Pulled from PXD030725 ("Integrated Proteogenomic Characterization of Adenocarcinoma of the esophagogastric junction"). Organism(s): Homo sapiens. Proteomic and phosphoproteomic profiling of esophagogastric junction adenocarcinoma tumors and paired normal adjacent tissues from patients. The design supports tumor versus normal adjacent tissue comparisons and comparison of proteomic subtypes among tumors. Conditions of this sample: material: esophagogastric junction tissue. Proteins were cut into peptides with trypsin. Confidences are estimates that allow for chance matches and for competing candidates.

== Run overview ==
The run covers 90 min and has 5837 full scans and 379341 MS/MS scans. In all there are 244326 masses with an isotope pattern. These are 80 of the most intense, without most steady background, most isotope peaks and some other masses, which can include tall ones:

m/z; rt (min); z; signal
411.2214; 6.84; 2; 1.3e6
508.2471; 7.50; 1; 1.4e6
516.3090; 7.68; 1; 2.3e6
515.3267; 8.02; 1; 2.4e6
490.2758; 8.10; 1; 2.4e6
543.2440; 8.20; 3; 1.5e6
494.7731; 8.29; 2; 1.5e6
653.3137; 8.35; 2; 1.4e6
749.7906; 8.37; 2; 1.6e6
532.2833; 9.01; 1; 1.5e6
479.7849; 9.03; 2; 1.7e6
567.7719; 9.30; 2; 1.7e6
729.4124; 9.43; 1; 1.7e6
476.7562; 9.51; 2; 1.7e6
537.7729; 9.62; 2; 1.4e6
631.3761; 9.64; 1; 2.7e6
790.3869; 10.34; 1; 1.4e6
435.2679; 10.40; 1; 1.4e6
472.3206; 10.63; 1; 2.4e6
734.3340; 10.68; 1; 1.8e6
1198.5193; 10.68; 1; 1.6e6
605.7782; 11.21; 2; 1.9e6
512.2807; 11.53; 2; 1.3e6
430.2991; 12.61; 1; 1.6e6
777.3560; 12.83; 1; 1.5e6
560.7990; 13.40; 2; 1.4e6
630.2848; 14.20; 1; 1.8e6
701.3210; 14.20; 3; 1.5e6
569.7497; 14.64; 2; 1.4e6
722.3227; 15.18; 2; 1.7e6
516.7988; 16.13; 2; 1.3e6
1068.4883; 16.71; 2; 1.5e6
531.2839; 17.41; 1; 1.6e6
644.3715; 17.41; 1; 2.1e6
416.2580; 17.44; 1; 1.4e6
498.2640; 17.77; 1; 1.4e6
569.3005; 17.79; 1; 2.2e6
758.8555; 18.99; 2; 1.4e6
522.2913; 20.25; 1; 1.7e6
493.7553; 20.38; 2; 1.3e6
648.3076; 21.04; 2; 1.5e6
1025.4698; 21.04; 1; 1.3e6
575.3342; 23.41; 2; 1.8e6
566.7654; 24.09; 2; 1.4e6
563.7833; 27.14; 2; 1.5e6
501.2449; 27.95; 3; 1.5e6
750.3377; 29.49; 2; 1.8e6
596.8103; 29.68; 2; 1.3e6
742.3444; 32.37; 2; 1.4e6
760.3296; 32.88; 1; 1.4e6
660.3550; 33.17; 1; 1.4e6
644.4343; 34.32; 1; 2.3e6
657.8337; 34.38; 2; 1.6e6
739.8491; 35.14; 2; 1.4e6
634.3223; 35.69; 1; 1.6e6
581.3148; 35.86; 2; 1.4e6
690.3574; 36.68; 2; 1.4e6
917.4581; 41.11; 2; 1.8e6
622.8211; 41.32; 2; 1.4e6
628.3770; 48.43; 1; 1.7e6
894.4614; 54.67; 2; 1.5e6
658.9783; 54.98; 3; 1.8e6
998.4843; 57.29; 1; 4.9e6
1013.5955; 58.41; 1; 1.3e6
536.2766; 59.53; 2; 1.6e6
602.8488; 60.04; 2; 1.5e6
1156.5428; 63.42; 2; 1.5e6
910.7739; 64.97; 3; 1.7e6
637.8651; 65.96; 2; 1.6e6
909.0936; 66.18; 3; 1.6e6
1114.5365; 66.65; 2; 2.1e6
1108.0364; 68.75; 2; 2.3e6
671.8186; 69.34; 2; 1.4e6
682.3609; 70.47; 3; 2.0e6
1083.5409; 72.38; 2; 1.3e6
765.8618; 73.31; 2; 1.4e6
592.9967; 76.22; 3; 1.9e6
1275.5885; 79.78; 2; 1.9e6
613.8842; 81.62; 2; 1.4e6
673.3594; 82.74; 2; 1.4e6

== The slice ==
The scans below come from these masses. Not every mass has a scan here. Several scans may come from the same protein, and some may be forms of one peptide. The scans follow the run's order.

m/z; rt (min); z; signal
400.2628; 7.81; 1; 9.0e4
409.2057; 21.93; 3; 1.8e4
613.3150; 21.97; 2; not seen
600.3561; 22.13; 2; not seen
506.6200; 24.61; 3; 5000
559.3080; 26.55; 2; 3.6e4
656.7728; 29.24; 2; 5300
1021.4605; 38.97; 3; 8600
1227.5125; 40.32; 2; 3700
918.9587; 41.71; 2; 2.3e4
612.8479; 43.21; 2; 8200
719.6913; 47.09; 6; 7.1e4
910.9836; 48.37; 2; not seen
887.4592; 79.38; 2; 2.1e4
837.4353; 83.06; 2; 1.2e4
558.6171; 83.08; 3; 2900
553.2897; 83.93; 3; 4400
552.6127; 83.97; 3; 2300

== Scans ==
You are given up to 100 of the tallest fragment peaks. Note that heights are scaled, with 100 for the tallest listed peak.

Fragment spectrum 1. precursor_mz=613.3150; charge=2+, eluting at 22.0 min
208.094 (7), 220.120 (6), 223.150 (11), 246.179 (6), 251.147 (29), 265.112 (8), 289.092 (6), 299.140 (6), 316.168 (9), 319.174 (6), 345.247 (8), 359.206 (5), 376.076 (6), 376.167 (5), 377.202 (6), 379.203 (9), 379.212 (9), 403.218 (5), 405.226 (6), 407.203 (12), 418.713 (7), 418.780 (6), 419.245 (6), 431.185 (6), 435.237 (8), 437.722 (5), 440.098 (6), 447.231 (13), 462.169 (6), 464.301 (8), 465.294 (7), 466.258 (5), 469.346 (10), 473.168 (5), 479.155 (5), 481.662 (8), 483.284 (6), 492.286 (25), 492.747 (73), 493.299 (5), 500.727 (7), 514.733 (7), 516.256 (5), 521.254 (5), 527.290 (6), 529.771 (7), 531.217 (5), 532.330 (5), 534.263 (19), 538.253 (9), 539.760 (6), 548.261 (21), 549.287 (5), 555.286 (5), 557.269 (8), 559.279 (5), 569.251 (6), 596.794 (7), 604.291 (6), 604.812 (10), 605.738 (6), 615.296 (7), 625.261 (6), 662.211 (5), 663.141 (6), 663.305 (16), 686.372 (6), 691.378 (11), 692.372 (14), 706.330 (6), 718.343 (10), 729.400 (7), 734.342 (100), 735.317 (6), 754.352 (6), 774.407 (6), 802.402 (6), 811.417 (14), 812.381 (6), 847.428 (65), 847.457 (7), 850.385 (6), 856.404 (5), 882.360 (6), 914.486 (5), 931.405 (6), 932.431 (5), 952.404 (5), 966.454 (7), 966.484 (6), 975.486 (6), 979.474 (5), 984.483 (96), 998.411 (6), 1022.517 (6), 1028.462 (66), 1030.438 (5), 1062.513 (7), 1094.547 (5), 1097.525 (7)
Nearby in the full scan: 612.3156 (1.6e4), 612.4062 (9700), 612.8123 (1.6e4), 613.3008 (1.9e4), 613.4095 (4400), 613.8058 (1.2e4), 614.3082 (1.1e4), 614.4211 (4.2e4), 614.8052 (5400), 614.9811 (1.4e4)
Rank 1: LQHLAESWGGK (confidence 99%)
From: E3 ubiquitin-protein ligase HUWE1 (HUWE1, Q7Z6Z7)
Peak identities: 447.231: y4, 534.263: y5, 663.305: y6, 734.342: y7, 847.428: y8, 984.483: y9, 492.747: y9(2+), 379.212: b3, 492.286: b4, 692.372: b6, 516.256: y5-H2O, 966.484: y9-H2O, 1094.547: y10-H2O, 548.261: y10-NH3(2+), 604.812: precursor-NH3(2+), 251.147: int(HL)

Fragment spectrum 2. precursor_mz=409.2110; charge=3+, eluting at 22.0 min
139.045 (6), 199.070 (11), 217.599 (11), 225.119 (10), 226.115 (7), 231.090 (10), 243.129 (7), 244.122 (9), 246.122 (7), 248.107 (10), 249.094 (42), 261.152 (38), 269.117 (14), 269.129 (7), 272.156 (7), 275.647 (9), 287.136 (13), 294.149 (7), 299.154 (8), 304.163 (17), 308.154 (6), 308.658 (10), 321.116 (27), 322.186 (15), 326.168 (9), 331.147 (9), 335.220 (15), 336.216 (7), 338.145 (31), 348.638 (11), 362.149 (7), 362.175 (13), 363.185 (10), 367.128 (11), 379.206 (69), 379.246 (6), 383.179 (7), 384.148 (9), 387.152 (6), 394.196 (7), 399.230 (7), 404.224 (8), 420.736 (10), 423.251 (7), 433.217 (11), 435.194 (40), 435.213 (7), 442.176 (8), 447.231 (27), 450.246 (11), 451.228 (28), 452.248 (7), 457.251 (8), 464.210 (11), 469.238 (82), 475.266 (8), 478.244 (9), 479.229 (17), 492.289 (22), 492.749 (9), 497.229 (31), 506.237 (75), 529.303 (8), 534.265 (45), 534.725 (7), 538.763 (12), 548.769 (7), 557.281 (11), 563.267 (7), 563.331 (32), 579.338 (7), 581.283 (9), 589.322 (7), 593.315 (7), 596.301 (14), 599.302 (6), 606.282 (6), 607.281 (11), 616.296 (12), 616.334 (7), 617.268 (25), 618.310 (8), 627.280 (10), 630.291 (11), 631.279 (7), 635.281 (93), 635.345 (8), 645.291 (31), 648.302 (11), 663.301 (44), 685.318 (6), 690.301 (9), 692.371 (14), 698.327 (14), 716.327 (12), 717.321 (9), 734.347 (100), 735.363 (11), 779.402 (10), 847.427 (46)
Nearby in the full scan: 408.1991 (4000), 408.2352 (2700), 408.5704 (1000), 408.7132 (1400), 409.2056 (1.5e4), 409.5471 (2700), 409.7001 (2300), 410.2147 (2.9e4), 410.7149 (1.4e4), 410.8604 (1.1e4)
The same neutral mass as scan 1, at another charge and at about the same time. The peaks in common include scan 1's b4, b6, y4, y5, y6, y7, y8 and y9(2+).
Rank 1: LQHLAESWGGK (confidence 99%)
From: E3 ubiquitin-protein ligase HUWE1 (HUWE1, Q7Z6Z7)
Peak identities: 261.152: y3, 447.231: y4, 534.265: y5, 663.301: y6, 734.347: y7, 847.427: y8, 492.749: y9(2+), 379.206: b3, 492.289: b4, 563.331: b5, 692.371: b6, 779.402: b7, 645.291: y6-H2O, 716.327: y7-H2O, 717.321: y7-NH3, 225.119: b2-NH3, 362.175: b3-NH3, 475.266: b4-NH3, 322.186: int(HLA), 450.246: int(QHLA), 451.228: int(HLAE)

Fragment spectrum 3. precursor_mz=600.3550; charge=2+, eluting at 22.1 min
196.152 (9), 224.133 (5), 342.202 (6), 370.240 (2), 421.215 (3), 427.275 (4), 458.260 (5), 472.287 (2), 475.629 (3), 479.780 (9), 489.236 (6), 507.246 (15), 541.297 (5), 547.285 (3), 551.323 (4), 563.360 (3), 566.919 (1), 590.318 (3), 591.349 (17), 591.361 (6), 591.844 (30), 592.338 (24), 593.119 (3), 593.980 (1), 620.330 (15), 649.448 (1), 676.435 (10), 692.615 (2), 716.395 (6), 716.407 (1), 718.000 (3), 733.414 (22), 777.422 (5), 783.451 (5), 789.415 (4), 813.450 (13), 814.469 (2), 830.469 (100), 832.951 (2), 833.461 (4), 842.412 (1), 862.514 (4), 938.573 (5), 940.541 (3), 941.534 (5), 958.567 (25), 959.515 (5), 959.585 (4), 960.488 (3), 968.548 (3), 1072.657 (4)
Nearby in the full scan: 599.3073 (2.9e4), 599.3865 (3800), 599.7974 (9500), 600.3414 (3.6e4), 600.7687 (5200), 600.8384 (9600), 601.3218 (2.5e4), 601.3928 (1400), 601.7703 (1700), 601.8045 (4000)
Rank 1: QIKPLLSASSR (confidence 99%)
From: E3 ubiquitin-protein ligase HUWE1 (HUWE1, Q7Z6Z7)
Peak identities: 507.246: y5, 620.330: y6, 733.414: y7, 830.469: y8, 958.567: y9, 479.780: y9(2+), 370.240: b3, 938.573: b9, 489.236: y5-H2O, 716.395: y7-NH3, 813.450: y8-NH3, 940.541: y9-H2O, 941.534: y9-NH3, 224.133: b2-H2O, 563.360: b5-NH3, 676.435: b6-NH3, 591.349: precursor-H2O(2+), 591.844: precursor-NH3(2+)

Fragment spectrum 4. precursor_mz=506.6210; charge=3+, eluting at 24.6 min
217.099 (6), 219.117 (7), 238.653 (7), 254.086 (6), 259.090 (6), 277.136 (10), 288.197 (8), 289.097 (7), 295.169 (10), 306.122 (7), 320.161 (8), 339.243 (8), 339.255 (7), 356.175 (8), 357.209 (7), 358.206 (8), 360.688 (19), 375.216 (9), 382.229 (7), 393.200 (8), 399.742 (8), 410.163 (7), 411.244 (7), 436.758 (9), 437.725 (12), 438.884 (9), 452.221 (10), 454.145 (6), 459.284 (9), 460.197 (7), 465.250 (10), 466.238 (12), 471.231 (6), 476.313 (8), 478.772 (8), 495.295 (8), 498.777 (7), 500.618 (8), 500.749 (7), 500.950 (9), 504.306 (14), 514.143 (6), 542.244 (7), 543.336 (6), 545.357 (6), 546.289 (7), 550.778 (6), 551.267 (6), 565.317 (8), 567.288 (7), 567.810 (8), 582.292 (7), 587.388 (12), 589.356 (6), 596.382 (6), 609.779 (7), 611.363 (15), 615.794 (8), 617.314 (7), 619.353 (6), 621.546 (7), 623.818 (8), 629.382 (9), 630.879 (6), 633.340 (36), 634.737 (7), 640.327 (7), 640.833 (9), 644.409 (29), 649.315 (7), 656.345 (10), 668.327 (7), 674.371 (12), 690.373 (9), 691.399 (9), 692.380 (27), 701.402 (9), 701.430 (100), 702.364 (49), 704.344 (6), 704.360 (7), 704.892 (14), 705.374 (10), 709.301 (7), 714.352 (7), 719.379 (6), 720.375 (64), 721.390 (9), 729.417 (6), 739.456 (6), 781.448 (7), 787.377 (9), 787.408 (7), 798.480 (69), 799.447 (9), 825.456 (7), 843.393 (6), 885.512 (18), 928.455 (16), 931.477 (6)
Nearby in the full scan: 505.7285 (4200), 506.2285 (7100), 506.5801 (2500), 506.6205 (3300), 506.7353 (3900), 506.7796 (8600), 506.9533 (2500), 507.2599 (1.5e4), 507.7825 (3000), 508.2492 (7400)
Rank 1: HRPIESPGGSVLLR (confidence 90%)
From: E3 ubiquitin-protein ligase HUWE1 (HUWE1, Q7Z6Z7)
Peak identities: 587.388: y5, 644.409: y6, 701.430: y7, 798.480: y8, 399.742: y8(2+), 885.512: y9, 504.306: b4, 633.340: b5, 720.375: b6, 360.688: b6(2+), 437.725: b8(2+), 931.477: b9, 466.238: b9(2+), 781.448: y8-NH3, 498.777: y10-H2O(2+), 277.136: b2-NH3, 702.364: b6-H2O, 500.749: b10-H2O(2+), 550.778: b11-NH3(2+), 692.380: a6, 500.618: precursor-H2O(3+), 500.950: precursor-NH3(3+), 357.209: int(GSVL)

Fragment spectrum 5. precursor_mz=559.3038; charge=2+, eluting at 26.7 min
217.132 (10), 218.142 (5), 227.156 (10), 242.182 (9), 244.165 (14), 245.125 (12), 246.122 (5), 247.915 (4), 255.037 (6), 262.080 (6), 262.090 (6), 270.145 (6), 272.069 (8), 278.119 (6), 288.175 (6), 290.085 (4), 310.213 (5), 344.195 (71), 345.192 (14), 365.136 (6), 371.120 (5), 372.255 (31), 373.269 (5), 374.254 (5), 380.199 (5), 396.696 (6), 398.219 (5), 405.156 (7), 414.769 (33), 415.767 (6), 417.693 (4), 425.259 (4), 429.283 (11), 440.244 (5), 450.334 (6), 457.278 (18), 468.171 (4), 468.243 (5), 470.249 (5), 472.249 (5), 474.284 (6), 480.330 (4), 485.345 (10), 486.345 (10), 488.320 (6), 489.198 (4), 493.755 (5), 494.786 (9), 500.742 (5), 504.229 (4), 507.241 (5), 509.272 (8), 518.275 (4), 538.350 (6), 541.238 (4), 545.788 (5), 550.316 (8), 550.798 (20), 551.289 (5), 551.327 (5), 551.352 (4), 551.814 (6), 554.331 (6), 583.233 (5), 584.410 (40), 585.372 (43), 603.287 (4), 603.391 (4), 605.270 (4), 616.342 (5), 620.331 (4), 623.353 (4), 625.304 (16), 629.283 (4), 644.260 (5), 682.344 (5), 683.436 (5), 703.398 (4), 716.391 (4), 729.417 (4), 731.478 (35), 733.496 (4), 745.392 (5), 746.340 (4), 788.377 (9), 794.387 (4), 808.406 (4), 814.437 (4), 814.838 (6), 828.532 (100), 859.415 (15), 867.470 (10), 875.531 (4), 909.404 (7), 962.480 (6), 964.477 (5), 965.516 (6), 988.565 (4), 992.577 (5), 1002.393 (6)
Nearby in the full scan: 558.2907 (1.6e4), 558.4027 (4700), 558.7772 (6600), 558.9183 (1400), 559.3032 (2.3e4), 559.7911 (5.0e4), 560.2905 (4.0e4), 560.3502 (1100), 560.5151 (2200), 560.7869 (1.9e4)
Rank 1: EC(cam)PFVIKPK (confidence 99%)
From: E3 ubiquitin-protein ligase HUWE1 (HUWE1, Q7Z6Z7)
Peak identities: 244.165: y2, 372.255: y3, 485.345: y4, 584.410: y5, 731.478: y6, 828.532: y7, 414.769: y7(2+), 988.565: y8, 494.786: y8(2+), 290.085: b2, 746.340: b6, 272.069: b2-H2O, 262.090: a2, 550.798: precursor-NH3(2+), 344.195: int(PFV), 405.156: int(C(cam)PF), 457.278: int(PFVI), 488.320: int(FVIK), 504.229: int(C(cam)PFV), 585.372: int(PFVIK)

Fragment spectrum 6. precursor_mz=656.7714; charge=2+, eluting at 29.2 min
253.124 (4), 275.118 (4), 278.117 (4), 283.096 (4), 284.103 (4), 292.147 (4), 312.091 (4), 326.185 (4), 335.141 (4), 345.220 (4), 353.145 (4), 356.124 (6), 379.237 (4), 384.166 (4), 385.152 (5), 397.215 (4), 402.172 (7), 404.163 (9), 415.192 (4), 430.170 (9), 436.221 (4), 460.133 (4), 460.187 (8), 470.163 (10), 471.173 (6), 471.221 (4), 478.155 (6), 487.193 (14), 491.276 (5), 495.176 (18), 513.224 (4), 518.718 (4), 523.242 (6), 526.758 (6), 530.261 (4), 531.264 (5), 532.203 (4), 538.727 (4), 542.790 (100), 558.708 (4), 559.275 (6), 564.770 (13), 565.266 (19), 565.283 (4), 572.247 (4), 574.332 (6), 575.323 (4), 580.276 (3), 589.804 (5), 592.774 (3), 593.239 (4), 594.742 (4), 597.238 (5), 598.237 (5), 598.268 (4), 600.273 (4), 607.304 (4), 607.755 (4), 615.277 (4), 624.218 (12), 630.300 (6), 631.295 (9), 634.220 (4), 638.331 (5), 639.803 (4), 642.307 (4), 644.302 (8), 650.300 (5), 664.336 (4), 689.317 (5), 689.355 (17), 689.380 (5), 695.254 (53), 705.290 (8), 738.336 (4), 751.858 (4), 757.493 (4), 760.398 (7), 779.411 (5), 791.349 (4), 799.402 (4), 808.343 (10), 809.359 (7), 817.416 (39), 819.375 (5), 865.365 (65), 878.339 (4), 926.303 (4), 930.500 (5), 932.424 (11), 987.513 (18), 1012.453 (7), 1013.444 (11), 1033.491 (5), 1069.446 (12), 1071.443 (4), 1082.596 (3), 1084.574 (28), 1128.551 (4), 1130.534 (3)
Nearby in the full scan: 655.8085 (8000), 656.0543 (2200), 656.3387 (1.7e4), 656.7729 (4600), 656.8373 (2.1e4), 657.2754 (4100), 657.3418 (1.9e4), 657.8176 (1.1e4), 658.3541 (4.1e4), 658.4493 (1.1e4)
Rank 1: ENGFGLAEC(cam)C(cam)R (confidence 99%)
From: E3 ubiquitin-protein ligase HUWE1 (HUWE1, Q7Z6Z7)
Peak identities: 495.176: y3, 624.218: y4, 695.254: y5, 808.343: y6, 865.365: y7, 1069.446: y9, 689.317: b7, 478.155: y3-NH3, 430.170: b4-H2O, 487.193: b5-H2O, 600.273: b6-H2O

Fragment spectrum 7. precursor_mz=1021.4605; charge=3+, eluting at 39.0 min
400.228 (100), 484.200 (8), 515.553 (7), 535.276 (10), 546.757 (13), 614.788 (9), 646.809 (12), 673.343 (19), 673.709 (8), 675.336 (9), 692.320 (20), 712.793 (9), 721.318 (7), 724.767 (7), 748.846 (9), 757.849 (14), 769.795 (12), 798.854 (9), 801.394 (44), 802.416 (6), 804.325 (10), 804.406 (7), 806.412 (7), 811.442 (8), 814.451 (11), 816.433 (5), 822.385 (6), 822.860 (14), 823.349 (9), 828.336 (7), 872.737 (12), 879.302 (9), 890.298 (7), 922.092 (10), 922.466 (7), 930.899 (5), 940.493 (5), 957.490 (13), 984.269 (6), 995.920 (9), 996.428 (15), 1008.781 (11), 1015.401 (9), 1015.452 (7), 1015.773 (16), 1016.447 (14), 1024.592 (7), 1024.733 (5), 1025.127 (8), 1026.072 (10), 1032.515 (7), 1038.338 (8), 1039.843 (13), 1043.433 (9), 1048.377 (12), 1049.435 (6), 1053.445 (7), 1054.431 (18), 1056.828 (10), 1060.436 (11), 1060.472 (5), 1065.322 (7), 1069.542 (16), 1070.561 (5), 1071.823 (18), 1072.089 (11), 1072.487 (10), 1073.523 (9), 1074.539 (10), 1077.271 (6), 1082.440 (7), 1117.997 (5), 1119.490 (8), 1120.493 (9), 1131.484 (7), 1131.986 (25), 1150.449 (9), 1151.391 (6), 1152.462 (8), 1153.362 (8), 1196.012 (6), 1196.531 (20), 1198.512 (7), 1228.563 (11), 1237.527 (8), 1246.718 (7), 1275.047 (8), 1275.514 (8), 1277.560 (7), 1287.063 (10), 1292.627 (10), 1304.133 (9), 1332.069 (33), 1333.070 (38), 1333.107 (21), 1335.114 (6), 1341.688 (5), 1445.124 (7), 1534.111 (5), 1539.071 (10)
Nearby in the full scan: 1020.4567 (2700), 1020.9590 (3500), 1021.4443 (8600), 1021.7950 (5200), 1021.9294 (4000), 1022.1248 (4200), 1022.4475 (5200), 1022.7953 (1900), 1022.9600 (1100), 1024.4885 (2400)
Rank 1: IQRPNTTQEGEEMETDMDGVQC(cam)IPQR (confidence 90%)
From: E3 ubiquitin-protein ligase HUWE1 (HUWE1, Q7Z6Z7)
Peak identities: 400.228: y3, 673.343: y5, 801.394: y6, 957.490: y8, 1333.070: y23(2+), 811.442: b7, 692.320: b12(2+), 757.849: b13(2+), 822.385: b14(2+), 995.920: b17(2+), 1053.445: b18(2+), 1131.484: b20(2+), 1275.514: b22(2+), 1332.069: b23(2+), 922.466: b8-NH3, 748.846: b13-H2O(2+), 1015.452: precursor-H2O(3+), 1015.773: precursor-NH3(3+), 996.428: b17(2+) M+1

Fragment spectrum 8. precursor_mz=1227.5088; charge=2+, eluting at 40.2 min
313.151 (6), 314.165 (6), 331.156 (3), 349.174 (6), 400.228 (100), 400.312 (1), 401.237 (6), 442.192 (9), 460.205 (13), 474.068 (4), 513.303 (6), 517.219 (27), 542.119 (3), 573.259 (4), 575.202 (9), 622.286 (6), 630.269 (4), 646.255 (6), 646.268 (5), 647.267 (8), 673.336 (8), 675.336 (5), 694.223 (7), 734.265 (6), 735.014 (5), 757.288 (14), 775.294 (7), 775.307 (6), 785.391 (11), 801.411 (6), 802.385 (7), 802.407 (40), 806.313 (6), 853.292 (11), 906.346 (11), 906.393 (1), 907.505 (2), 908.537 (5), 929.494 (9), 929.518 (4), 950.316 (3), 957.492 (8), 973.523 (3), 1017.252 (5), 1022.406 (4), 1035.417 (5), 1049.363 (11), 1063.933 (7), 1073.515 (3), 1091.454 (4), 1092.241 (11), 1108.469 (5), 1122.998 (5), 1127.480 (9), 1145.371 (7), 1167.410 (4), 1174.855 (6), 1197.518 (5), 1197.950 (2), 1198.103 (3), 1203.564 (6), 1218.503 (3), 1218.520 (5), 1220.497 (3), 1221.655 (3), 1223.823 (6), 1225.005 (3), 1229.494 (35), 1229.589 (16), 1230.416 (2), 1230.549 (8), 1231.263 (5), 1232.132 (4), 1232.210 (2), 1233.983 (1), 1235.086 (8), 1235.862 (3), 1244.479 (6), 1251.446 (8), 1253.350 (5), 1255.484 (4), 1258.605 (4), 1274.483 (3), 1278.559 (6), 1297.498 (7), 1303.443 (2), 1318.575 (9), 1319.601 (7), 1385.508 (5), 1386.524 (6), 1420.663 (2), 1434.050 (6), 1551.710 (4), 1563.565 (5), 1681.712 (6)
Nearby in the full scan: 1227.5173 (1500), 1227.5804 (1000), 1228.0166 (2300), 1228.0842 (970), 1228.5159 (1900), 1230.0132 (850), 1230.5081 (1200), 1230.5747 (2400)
Compared with scan 7, the neutral mass is about 608.36 Da lighter. Shared peaks include scan 7's y3, y5, y6 and y8.
Rank 1: TTQEGEEMETDMDGVQC(cam)IPQR (confidence 99%)
From: E3 ubiquitin-protein ligase HUWE1 (HUWE1, Q7Z6Z7)
Peak identities: 400.228: y3, 673.336: y5, 801.411: y6, 957.492: y8, 1203.564: y10, 1318.575: y11, 331.156: b3, 460.205: b4, 517.219: b5, 646.268: b6, 775.307: b7, 906.346: b8, 1251.446: b11, 313.151: b3-H2O, 442.192: b4-H2O, 757.288: b7-H2O, 1218.503: precursor-H2O(2+)

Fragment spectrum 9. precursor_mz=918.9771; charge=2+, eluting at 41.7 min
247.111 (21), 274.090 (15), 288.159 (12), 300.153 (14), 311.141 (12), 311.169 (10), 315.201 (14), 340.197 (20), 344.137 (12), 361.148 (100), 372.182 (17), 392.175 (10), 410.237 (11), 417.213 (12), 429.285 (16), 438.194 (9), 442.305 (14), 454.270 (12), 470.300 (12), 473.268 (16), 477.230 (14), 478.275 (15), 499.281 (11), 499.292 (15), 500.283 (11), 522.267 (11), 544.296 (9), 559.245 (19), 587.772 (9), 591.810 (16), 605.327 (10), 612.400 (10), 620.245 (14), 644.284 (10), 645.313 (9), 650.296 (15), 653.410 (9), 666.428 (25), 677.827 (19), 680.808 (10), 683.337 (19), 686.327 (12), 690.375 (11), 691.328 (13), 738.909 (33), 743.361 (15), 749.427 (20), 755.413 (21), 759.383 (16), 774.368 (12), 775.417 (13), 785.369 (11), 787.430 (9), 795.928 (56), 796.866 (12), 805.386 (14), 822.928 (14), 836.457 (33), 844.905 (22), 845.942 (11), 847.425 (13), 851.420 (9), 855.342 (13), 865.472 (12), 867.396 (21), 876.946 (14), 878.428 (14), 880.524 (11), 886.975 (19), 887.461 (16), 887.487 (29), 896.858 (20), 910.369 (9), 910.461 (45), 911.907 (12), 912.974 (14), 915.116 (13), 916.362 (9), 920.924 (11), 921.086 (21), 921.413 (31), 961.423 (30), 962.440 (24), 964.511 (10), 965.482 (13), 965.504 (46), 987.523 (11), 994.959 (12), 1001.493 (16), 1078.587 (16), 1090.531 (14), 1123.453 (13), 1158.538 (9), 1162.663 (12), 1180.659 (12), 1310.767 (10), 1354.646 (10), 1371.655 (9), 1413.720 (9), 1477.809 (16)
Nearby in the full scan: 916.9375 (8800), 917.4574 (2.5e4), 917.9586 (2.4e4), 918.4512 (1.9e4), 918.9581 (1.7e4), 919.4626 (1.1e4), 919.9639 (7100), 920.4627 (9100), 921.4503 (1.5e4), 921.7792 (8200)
Rank 1: M(ox)VNPTTVLESPHSLPAK (confidence 99%)
From: E3 ubiquitin-protein ligase HUWE1 (HUWE1, Q7Z6Z7)
Peak identities: 315.201: y3, 749.427: y7, 836.457: y8, 965.504: y9, 1078.587: y10, 690.375: y13(2+), 738.909: y14(2+), 795.928: y15(2+), 247.111: b2, 361.148: b3, 559.245: b5, 759.383: b7, 1001.493: b9, 845.942: b16(2+), 886.975: precursor-CH4SO(2+), 910.461: precursor-NH3(2+), 300.153: int(PTT), 311.169: int(VNP)

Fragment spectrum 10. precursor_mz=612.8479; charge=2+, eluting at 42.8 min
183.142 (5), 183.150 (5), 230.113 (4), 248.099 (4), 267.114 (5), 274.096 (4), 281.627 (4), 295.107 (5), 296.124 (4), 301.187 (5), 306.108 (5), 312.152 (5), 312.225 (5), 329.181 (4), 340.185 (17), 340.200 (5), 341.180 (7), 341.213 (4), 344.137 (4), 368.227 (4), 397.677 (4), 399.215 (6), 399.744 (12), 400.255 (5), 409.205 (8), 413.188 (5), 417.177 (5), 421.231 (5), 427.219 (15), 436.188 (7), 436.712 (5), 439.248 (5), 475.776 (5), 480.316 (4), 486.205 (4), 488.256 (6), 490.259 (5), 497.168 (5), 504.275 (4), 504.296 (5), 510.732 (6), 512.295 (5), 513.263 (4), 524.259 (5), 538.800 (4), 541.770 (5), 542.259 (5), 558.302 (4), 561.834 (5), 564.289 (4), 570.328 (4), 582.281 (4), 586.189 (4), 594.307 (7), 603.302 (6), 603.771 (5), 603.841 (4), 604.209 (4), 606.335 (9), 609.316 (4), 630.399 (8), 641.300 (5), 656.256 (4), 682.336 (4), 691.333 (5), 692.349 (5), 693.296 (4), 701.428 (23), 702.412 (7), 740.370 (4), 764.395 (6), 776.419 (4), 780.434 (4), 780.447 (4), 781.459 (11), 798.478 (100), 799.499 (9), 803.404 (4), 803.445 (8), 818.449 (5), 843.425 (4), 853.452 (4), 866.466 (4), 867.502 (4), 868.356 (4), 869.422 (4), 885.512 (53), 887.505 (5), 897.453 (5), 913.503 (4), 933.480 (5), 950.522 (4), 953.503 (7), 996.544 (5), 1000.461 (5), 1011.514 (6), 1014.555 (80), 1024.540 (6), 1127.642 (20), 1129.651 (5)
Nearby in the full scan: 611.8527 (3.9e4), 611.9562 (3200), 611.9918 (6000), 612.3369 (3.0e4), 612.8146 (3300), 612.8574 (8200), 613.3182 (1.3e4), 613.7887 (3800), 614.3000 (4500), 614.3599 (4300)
Against scan 4, the neutral mass is about 293.16 Da lighter. Shared peaks include scan 4's y7, y8, y8(2+) and y9. Shifted by that mass: that scan's b5 to 340.185 (b3 here), b6 to 427.219 (b4 here).
Rank 1: PIESPGGSVLLR (confidence 90%)
From: E3 ubiquitin-protein ligase HUWE1 (HUWE1, Q7Z6Z7)
Peak identities: 701.428: y7, 798.478: y8, 399.744: y8(2+), 885.512: y9, 1014.555: y10, 1127.642: y11, 340.185: b3, 427.219: b4, 781.459: y8-NH3, 867.502: y9-H2O, 996.544: y10-H2O, 409.205: b4-H2O, 183.150: a2, 603.841: precursor-H2O(2+)

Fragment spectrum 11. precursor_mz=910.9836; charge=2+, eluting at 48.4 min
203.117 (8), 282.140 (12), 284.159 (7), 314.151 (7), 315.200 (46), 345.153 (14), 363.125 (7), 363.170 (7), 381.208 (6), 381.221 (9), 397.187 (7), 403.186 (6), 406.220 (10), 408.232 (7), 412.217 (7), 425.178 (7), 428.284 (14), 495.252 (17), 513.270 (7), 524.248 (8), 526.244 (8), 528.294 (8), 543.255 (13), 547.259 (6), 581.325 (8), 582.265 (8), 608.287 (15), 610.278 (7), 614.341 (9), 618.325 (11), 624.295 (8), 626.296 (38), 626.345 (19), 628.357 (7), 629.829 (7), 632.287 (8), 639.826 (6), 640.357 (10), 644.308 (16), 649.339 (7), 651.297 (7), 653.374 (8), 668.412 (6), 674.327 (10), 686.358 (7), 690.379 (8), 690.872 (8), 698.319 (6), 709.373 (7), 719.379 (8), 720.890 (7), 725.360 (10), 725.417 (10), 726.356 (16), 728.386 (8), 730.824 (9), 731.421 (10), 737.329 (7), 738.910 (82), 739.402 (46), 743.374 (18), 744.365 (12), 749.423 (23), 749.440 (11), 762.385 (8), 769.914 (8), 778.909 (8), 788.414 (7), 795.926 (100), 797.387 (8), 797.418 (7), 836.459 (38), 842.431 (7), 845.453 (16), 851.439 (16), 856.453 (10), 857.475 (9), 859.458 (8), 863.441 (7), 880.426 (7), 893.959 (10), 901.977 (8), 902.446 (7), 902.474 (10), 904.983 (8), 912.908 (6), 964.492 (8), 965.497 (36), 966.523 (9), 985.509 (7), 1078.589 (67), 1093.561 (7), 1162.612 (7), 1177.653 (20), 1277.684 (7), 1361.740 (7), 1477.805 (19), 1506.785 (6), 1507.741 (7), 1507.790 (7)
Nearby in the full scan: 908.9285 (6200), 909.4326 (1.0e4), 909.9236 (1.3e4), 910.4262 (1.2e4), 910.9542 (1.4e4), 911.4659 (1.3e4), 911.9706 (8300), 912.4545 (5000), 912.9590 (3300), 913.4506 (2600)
Compared with scan 9, the neutral mass is about 15.99 Da lighter. Shared peaks include that scan's y3, y7, y8, y9, y10, y13(2+), y14(2+) and y15(2+). Moved by the same mass: that scan's b3 to 345.153, b5 to 543.255, b9 to 985.509.
Rank 1: MVNPTTVLESPHSLPAK (confidence 99%)
From: E3 ubiquitin-protein ligase HUWE1 (HUWE1, Q7Z6Z7)
Peak identities: 315.200: y3, 428.284: y4, 749.423: y7, 836.459: y8, 965.497: y9, 1078.589: y10, 1177.653: y11, 690.379: y13(2+), 738.910: y14(2+), 795.926: y15(2+), 845.453: y16(2+), 345.153: b3, 543.255: b5, 644.308: b6, 743.374: b7, 856.453: b8, 985.509: b9, 1506.785: b14, 731.421: y7-H2O, 1361.740: y13-H2O, 425.178: b4-NH3, 626.296: b6-H2O, 725.360: b7-H2O, 726.356: b7-NH3, 901.977: precursor-H2O(2+), 902.474: precursor-NH3(2+), 412.217: int(VNPT), 1507.790: b14 M+1

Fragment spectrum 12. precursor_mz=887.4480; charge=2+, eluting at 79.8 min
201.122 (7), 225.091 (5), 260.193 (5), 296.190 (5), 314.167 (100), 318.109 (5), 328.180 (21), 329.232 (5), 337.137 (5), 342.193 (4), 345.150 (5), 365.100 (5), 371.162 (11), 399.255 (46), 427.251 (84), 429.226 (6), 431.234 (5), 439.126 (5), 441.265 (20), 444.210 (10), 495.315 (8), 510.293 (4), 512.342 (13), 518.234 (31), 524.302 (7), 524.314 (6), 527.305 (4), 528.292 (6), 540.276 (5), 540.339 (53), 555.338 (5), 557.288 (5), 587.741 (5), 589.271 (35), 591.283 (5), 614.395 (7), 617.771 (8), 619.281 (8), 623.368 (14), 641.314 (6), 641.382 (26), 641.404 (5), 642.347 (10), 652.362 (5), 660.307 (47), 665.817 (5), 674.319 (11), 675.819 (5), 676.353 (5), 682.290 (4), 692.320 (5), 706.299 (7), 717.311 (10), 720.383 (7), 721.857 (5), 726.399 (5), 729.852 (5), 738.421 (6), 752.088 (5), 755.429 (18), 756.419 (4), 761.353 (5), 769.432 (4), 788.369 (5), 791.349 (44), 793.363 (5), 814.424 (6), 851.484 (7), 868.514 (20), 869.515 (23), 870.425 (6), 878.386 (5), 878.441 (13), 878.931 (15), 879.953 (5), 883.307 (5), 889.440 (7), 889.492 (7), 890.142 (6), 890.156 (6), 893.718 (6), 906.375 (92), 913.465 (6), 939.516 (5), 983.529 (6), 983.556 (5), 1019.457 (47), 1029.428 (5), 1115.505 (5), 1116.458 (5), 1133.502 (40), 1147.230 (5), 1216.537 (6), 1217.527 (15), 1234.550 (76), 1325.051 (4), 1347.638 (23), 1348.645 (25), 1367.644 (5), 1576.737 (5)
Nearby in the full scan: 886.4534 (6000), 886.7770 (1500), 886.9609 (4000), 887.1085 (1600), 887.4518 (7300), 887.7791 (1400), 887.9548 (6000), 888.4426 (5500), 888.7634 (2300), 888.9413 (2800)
Rank 1: VVDLITNLDMAAFQSH (confidence 99%)
From: E3 ubiquitin-protein ligase HUWE1 (HUWE1, Q7Z6Z7)
Peak identities: 371.162: y3, 518.234: y4, 589.271: y5, 660.307: y6, 791.349: y7, 906.375: y8, 1019.457: y9, 1133.502: y10, 1234.550: y11, 617.771: y11(2+), 1347.638: y12, 674.319: y12(2+), 788.369: y14(2+), 314.167: b3, 427.251: b4, 540.339: b5, 641.382: b6, 755.429: b7, 868.514: b8, 983.529: b9, 1115.505: y10-H2O, 1116.458: y10-NH3, 1216.537: y11-H2O, 1217.527: y11-NH3, 665.817: y12-NH3(2+), 721.857: y13-H2O(2+), 623.368: b6-H2O, 851.484: b8-NH3, 512.342: a5, 878.441: precursor-H2O(2+), 878.931: precursor-NH3(2+), 318.109: int(DMA), 444.210: int(TNLD), 1348.645: y12 M+1

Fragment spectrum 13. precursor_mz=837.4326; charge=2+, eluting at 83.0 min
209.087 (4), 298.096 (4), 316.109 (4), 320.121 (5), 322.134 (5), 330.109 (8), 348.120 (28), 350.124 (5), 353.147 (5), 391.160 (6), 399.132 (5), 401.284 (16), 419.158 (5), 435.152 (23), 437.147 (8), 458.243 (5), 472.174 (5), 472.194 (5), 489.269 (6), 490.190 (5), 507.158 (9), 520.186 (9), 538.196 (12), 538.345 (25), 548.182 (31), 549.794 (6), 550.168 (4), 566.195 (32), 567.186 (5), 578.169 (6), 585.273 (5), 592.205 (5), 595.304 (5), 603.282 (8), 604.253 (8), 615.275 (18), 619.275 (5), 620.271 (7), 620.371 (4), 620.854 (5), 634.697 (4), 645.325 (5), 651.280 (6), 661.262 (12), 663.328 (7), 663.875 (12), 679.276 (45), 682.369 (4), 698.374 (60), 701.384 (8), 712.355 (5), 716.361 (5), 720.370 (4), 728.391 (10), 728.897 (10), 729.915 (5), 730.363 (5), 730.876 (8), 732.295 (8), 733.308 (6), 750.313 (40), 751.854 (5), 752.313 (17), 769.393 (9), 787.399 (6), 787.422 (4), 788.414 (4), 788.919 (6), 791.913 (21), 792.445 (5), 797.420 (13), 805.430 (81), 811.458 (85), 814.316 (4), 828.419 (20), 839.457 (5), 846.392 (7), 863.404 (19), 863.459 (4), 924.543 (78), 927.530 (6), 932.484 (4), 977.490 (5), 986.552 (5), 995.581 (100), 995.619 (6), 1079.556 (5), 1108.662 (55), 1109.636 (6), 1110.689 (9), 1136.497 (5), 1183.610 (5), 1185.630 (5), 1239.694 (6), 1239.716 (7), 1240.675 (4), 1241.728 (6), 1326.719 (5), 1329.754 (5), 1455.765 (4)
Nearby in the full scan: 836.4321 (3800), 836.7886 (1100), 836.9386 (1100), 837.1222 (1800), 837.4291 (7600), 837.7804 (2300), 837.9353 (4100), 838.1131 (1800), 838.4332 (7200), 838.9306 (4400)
Rank 1: M(ox)AESMLAILC(cam)HILR (confidence 99%)
From: E3 ubiquitin-protein ligase HUWE1 (HUWE1, Q7Z6Z7)
Peak identities: 401.284: y3, 538.345: y4, 698.374: y5, 811.458: y6, 924.543: y7, 995.581: y8, 1108.662: y9, 1239.716: y10, 1326.719: y11, 663.875: y11(2+), 1455.765: y12, 728.391: y12(2+), 348.120: b3, 435.152: b4, 566.195: b5, 679.276: b6, 750.313: b7, 863.404: b8, 1136.497: b10, 330.109: b3-H2O, 548.182: b5-H2O, 615.275: b6-CH4SO, 661.262: b6-H2O, 732.295: b7-H2O, 320.121: a3, 538.196: a5, 651.280: a6, 805.430: precursor-CH4SO(2+), 828.419: precursor-H2O(2+), 298.096: int(C(cam)H), 419.158: int(AESM), 458.243: int(AILC(cam)), 728.897: y12(2+) M+1

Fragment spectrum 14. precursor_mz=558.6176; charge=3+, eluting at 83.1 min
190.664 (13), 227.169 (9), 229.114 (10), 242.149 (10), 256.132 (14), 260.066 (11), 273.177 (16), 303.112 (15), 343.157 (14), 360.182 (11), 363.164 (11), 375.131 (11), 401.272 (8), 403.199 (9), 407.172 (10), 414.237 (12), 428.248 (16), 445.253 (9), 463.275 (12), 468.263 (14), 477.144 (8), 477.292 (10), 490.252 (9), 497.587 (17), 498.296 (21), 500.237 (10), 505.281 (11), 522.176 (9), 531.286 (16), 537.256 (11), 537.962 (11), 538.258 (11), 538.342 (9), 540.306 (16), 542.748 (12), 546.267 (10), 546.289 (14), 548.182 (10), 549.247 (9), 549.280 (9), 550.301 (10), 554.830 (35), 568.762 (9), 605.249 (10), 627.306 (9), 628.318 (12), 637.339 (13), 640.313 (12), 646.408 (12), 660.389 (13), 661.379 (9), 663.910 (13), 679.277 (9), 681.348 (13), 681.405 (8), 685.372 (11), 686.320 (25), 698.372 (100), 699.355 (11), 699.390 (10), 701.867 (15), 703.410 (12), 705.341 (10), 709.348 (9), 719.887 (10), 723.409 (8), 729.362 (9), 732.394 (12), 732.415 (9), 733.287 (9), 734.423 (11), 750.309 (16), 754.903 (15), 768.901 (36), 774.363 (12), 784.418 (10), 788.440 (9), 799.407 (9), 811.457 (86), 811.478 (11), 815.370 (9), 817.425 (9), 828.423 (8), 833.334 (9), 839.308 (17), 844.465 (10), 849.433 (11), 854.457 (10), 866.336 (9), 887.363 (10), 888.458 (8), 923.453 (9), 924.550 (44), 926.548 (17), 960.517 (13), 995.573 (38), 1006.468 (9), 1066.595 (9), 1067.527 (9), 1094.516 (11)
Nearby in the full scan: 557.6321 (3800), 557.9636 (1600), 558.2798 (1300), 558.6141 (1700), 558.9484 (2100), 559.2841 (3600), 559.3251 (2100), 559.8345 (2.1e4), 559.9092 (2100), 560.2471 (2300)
Rank 1: MAESM(ox)LAILC(cam)HILR (confidence 45%); or M(ox)AESMLAILC(cam)HILR (confidence 45%)
The doubt is over which residue is modified.
From: E3 ubiquitin-protein ligase HUWE1 (HUWE1, Q7Z6Z7)
Peak identities, assuming the first: 538.342: y4, 698.372: y5, 811.457: y6, 924.550: y7, 995.573: y8, 498.296: y8(2+), 554.830: y9(2+), 679.277: b6, 750.309: b7, 681.348: y5-NH3, 548.182: b5-H2O

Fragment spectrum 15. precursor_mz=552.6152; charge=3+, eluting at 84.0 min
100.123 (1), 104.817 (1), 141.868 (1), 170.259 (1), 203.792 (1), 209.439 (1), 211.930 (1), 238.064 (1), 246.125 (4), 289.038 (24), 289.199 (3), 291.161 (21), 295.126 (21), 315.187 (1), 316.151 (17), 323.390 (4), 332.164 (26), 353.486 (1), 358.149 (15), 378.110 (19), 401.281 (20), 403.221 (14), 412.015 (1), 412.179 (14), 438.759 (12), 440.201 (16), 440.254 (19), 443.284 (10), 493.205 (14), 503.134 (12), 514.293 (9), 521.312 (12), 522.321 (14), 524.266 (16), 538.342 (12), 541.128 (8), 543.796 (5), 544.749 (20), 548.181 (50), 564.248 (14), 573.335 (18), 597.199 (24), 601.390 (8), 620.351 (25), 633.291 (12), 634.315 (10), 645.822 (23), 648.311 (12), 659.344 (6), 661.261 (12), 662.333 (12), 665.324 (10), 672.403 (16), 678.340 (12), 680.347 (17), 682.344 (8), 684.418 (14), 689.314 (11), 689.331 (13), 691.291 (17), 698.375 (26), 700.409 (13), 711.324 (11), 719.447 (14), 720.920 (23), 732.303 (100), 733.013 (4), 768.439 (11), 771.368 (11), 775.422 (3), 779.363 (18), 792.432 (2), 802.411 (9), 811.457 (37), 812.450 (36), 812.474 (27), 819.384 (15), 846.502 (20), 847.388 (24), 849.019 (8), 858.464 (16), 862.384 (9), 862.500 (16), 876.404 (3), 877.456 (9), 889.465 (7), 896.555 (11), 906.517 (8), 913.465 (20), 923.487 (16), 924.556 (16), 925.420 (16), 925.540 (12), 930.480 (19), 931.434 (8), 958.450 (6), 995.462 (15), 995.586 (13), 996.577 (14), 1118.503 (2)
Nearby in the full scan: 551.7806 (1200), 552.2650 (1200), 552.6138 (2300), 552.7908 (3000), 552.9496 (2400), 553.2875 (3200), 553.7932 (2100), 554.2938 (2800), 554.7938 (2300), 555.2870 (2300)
Against scan 13, this peptide measures about 18.03 Da lighter. Recurring here: scan 13's y3, y4, y5, y6, y7 and y8. Shifted by that mass: that scan's b5 to 548.181, b6 to 661.261, b7 to 732.303.
Rank 1: M(ox)AES(-h2o)MLAILC(cam)HILR (confidence 50%); or M(ox)AE(-h2o)SMLAILC(cam)HILR (confidence 30%)
The doubt is over which residue is modified.
From: E3 ubiquitin-protein ligase HUWE1 (HUWE1, Q7Z6Z7)
Peak identities, assuming the first: 401.281: y3, 538.342: y4, 698.375: y5, 811.457: y6, 924.556: y7, 995.586: y8, 620.351: y10(2+), 548.181: b5, 661.261: b6, 732.303: b7, 1118.503: b10, 521.312: y4-NH3, 524.266: int(ILC(cam)H)

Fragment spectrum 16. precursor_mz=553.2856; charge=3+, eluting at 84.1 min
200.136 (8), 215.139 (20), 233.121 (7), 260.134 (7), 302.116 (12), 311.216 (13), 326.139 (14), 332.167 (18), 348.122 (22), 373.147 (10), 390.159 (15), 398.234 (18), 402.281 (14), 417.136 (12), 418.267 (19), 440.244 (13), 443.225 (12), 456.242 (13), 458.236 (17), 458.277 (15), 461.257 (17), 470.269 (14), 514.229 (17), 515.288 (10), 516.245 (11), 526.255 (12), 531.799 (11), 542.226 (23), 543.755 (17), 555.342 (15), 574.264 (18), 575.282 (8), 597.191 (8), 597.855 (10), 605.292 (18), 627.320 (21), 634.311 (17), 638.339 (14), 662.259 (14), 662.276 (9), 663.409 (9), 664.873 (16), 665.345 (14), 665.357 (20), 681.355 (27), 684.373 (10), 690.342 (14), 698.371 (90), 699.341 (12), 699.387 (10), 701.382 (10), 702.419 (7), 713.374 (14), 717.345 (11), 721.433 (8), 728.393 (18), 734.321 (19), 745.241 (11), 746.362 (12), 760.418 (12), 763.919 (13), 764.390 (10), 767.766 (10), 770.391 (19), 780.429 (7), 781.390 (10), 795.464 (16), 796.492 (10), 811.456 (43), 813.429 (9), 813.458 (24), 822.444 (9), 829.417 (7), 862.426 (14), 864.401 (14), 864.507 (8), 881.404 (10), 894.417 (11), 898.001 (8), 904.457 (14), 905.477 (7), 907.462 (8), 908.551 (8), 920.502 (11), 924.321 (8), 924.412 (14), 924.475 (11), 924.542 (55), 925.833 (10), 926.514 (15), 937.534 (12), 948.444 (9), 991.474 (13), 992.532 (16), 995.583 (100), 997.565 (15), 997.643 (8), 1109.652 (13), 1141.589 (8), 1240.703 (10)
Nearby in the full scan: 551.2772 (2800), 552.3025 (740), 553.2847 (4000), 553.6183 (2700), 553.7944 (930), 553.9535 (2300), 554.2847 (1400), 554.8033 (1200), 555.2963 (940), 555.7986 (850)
Compared with scan 13, the neutral mass is about 16.02 Da lighter. Shared peaks include scan 13's y5, y6, y7, y8 and y12(2+).
Rank 1: MAESMLAILC(cam)HILR (confidence 90%)
From: E3 ubiquitin-protein ligase HUWE1 (HUWE1, Q7Z6Z7)
Peak identities: 698.371: y5, 811.456: y6, 924.542: y7, 995.583: y8, 728.393: y12(2+), 763.919: y13(2+), 734.321: b7, 681.355: y5-NH3, 348.122: int(ESM)

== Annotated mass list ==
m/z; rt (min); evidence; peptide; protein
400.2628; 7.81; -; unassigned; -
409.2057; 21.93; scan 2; LQHLAESWGGK; HUWE1
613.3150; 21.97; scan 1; LQHLAESWGGK; HUWE1
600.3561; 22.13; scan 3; QIKPLLSASSR; HUWE1
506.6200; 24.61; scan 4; HRPIESPGGSVLLR; HUWE1
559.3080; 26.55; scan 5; EC(cam)PFVIKPK; HUWE1
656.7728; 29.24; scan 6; ENGFGLAEC(cam)C(cam)R; HUWE1
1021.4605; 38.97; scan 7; IQRPNTTQEGEEMETDMDGVQC(cam)IPQR; HUWE1
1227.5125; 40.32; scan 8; TTQEGEEMETDMDGVQC(cam)IPQR; HUWE1
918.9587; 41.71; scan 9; M(ox)VNPTTVLESPHSLPAK; HUWE1
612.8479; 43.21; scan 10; PIESPGGSVLLR; HUWE1
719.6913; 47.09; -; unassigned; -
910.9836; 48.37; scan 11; MVNPTTVLESPHSLPAK; HUWE1
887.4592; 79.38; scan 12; VVDLITNLDMAAFQSH; HUWE1
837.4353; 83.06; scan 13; M(ox)AESMLAILC(cam)HILR; HUWE1
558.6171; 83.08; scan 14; MAESM(ox)LAILC(cam)HILR (site uncertain); HUWE1
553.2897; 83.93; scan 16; MAESMLAILC(cam)HILR; HUWE1
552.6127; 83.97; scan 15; M(ox)AES(-h2o)MLAILC(cam)HILR (site uncertain); HUWE1

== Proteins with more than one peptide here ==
- Scans 1, 2, 3, 4, 5, 6, 7, 8, 9, 10, 11, 12, 13, 14, 15 and 16: 11 peptides of E3 ubiquitin-protein ligase HUWE1 (HUWE1, Q7Z6Z7). These scans cover residues 163-184, 435-450, 470-504, 859-872, 1048-1058, 1209-1225 and 1269-1282 of its 4374 residues.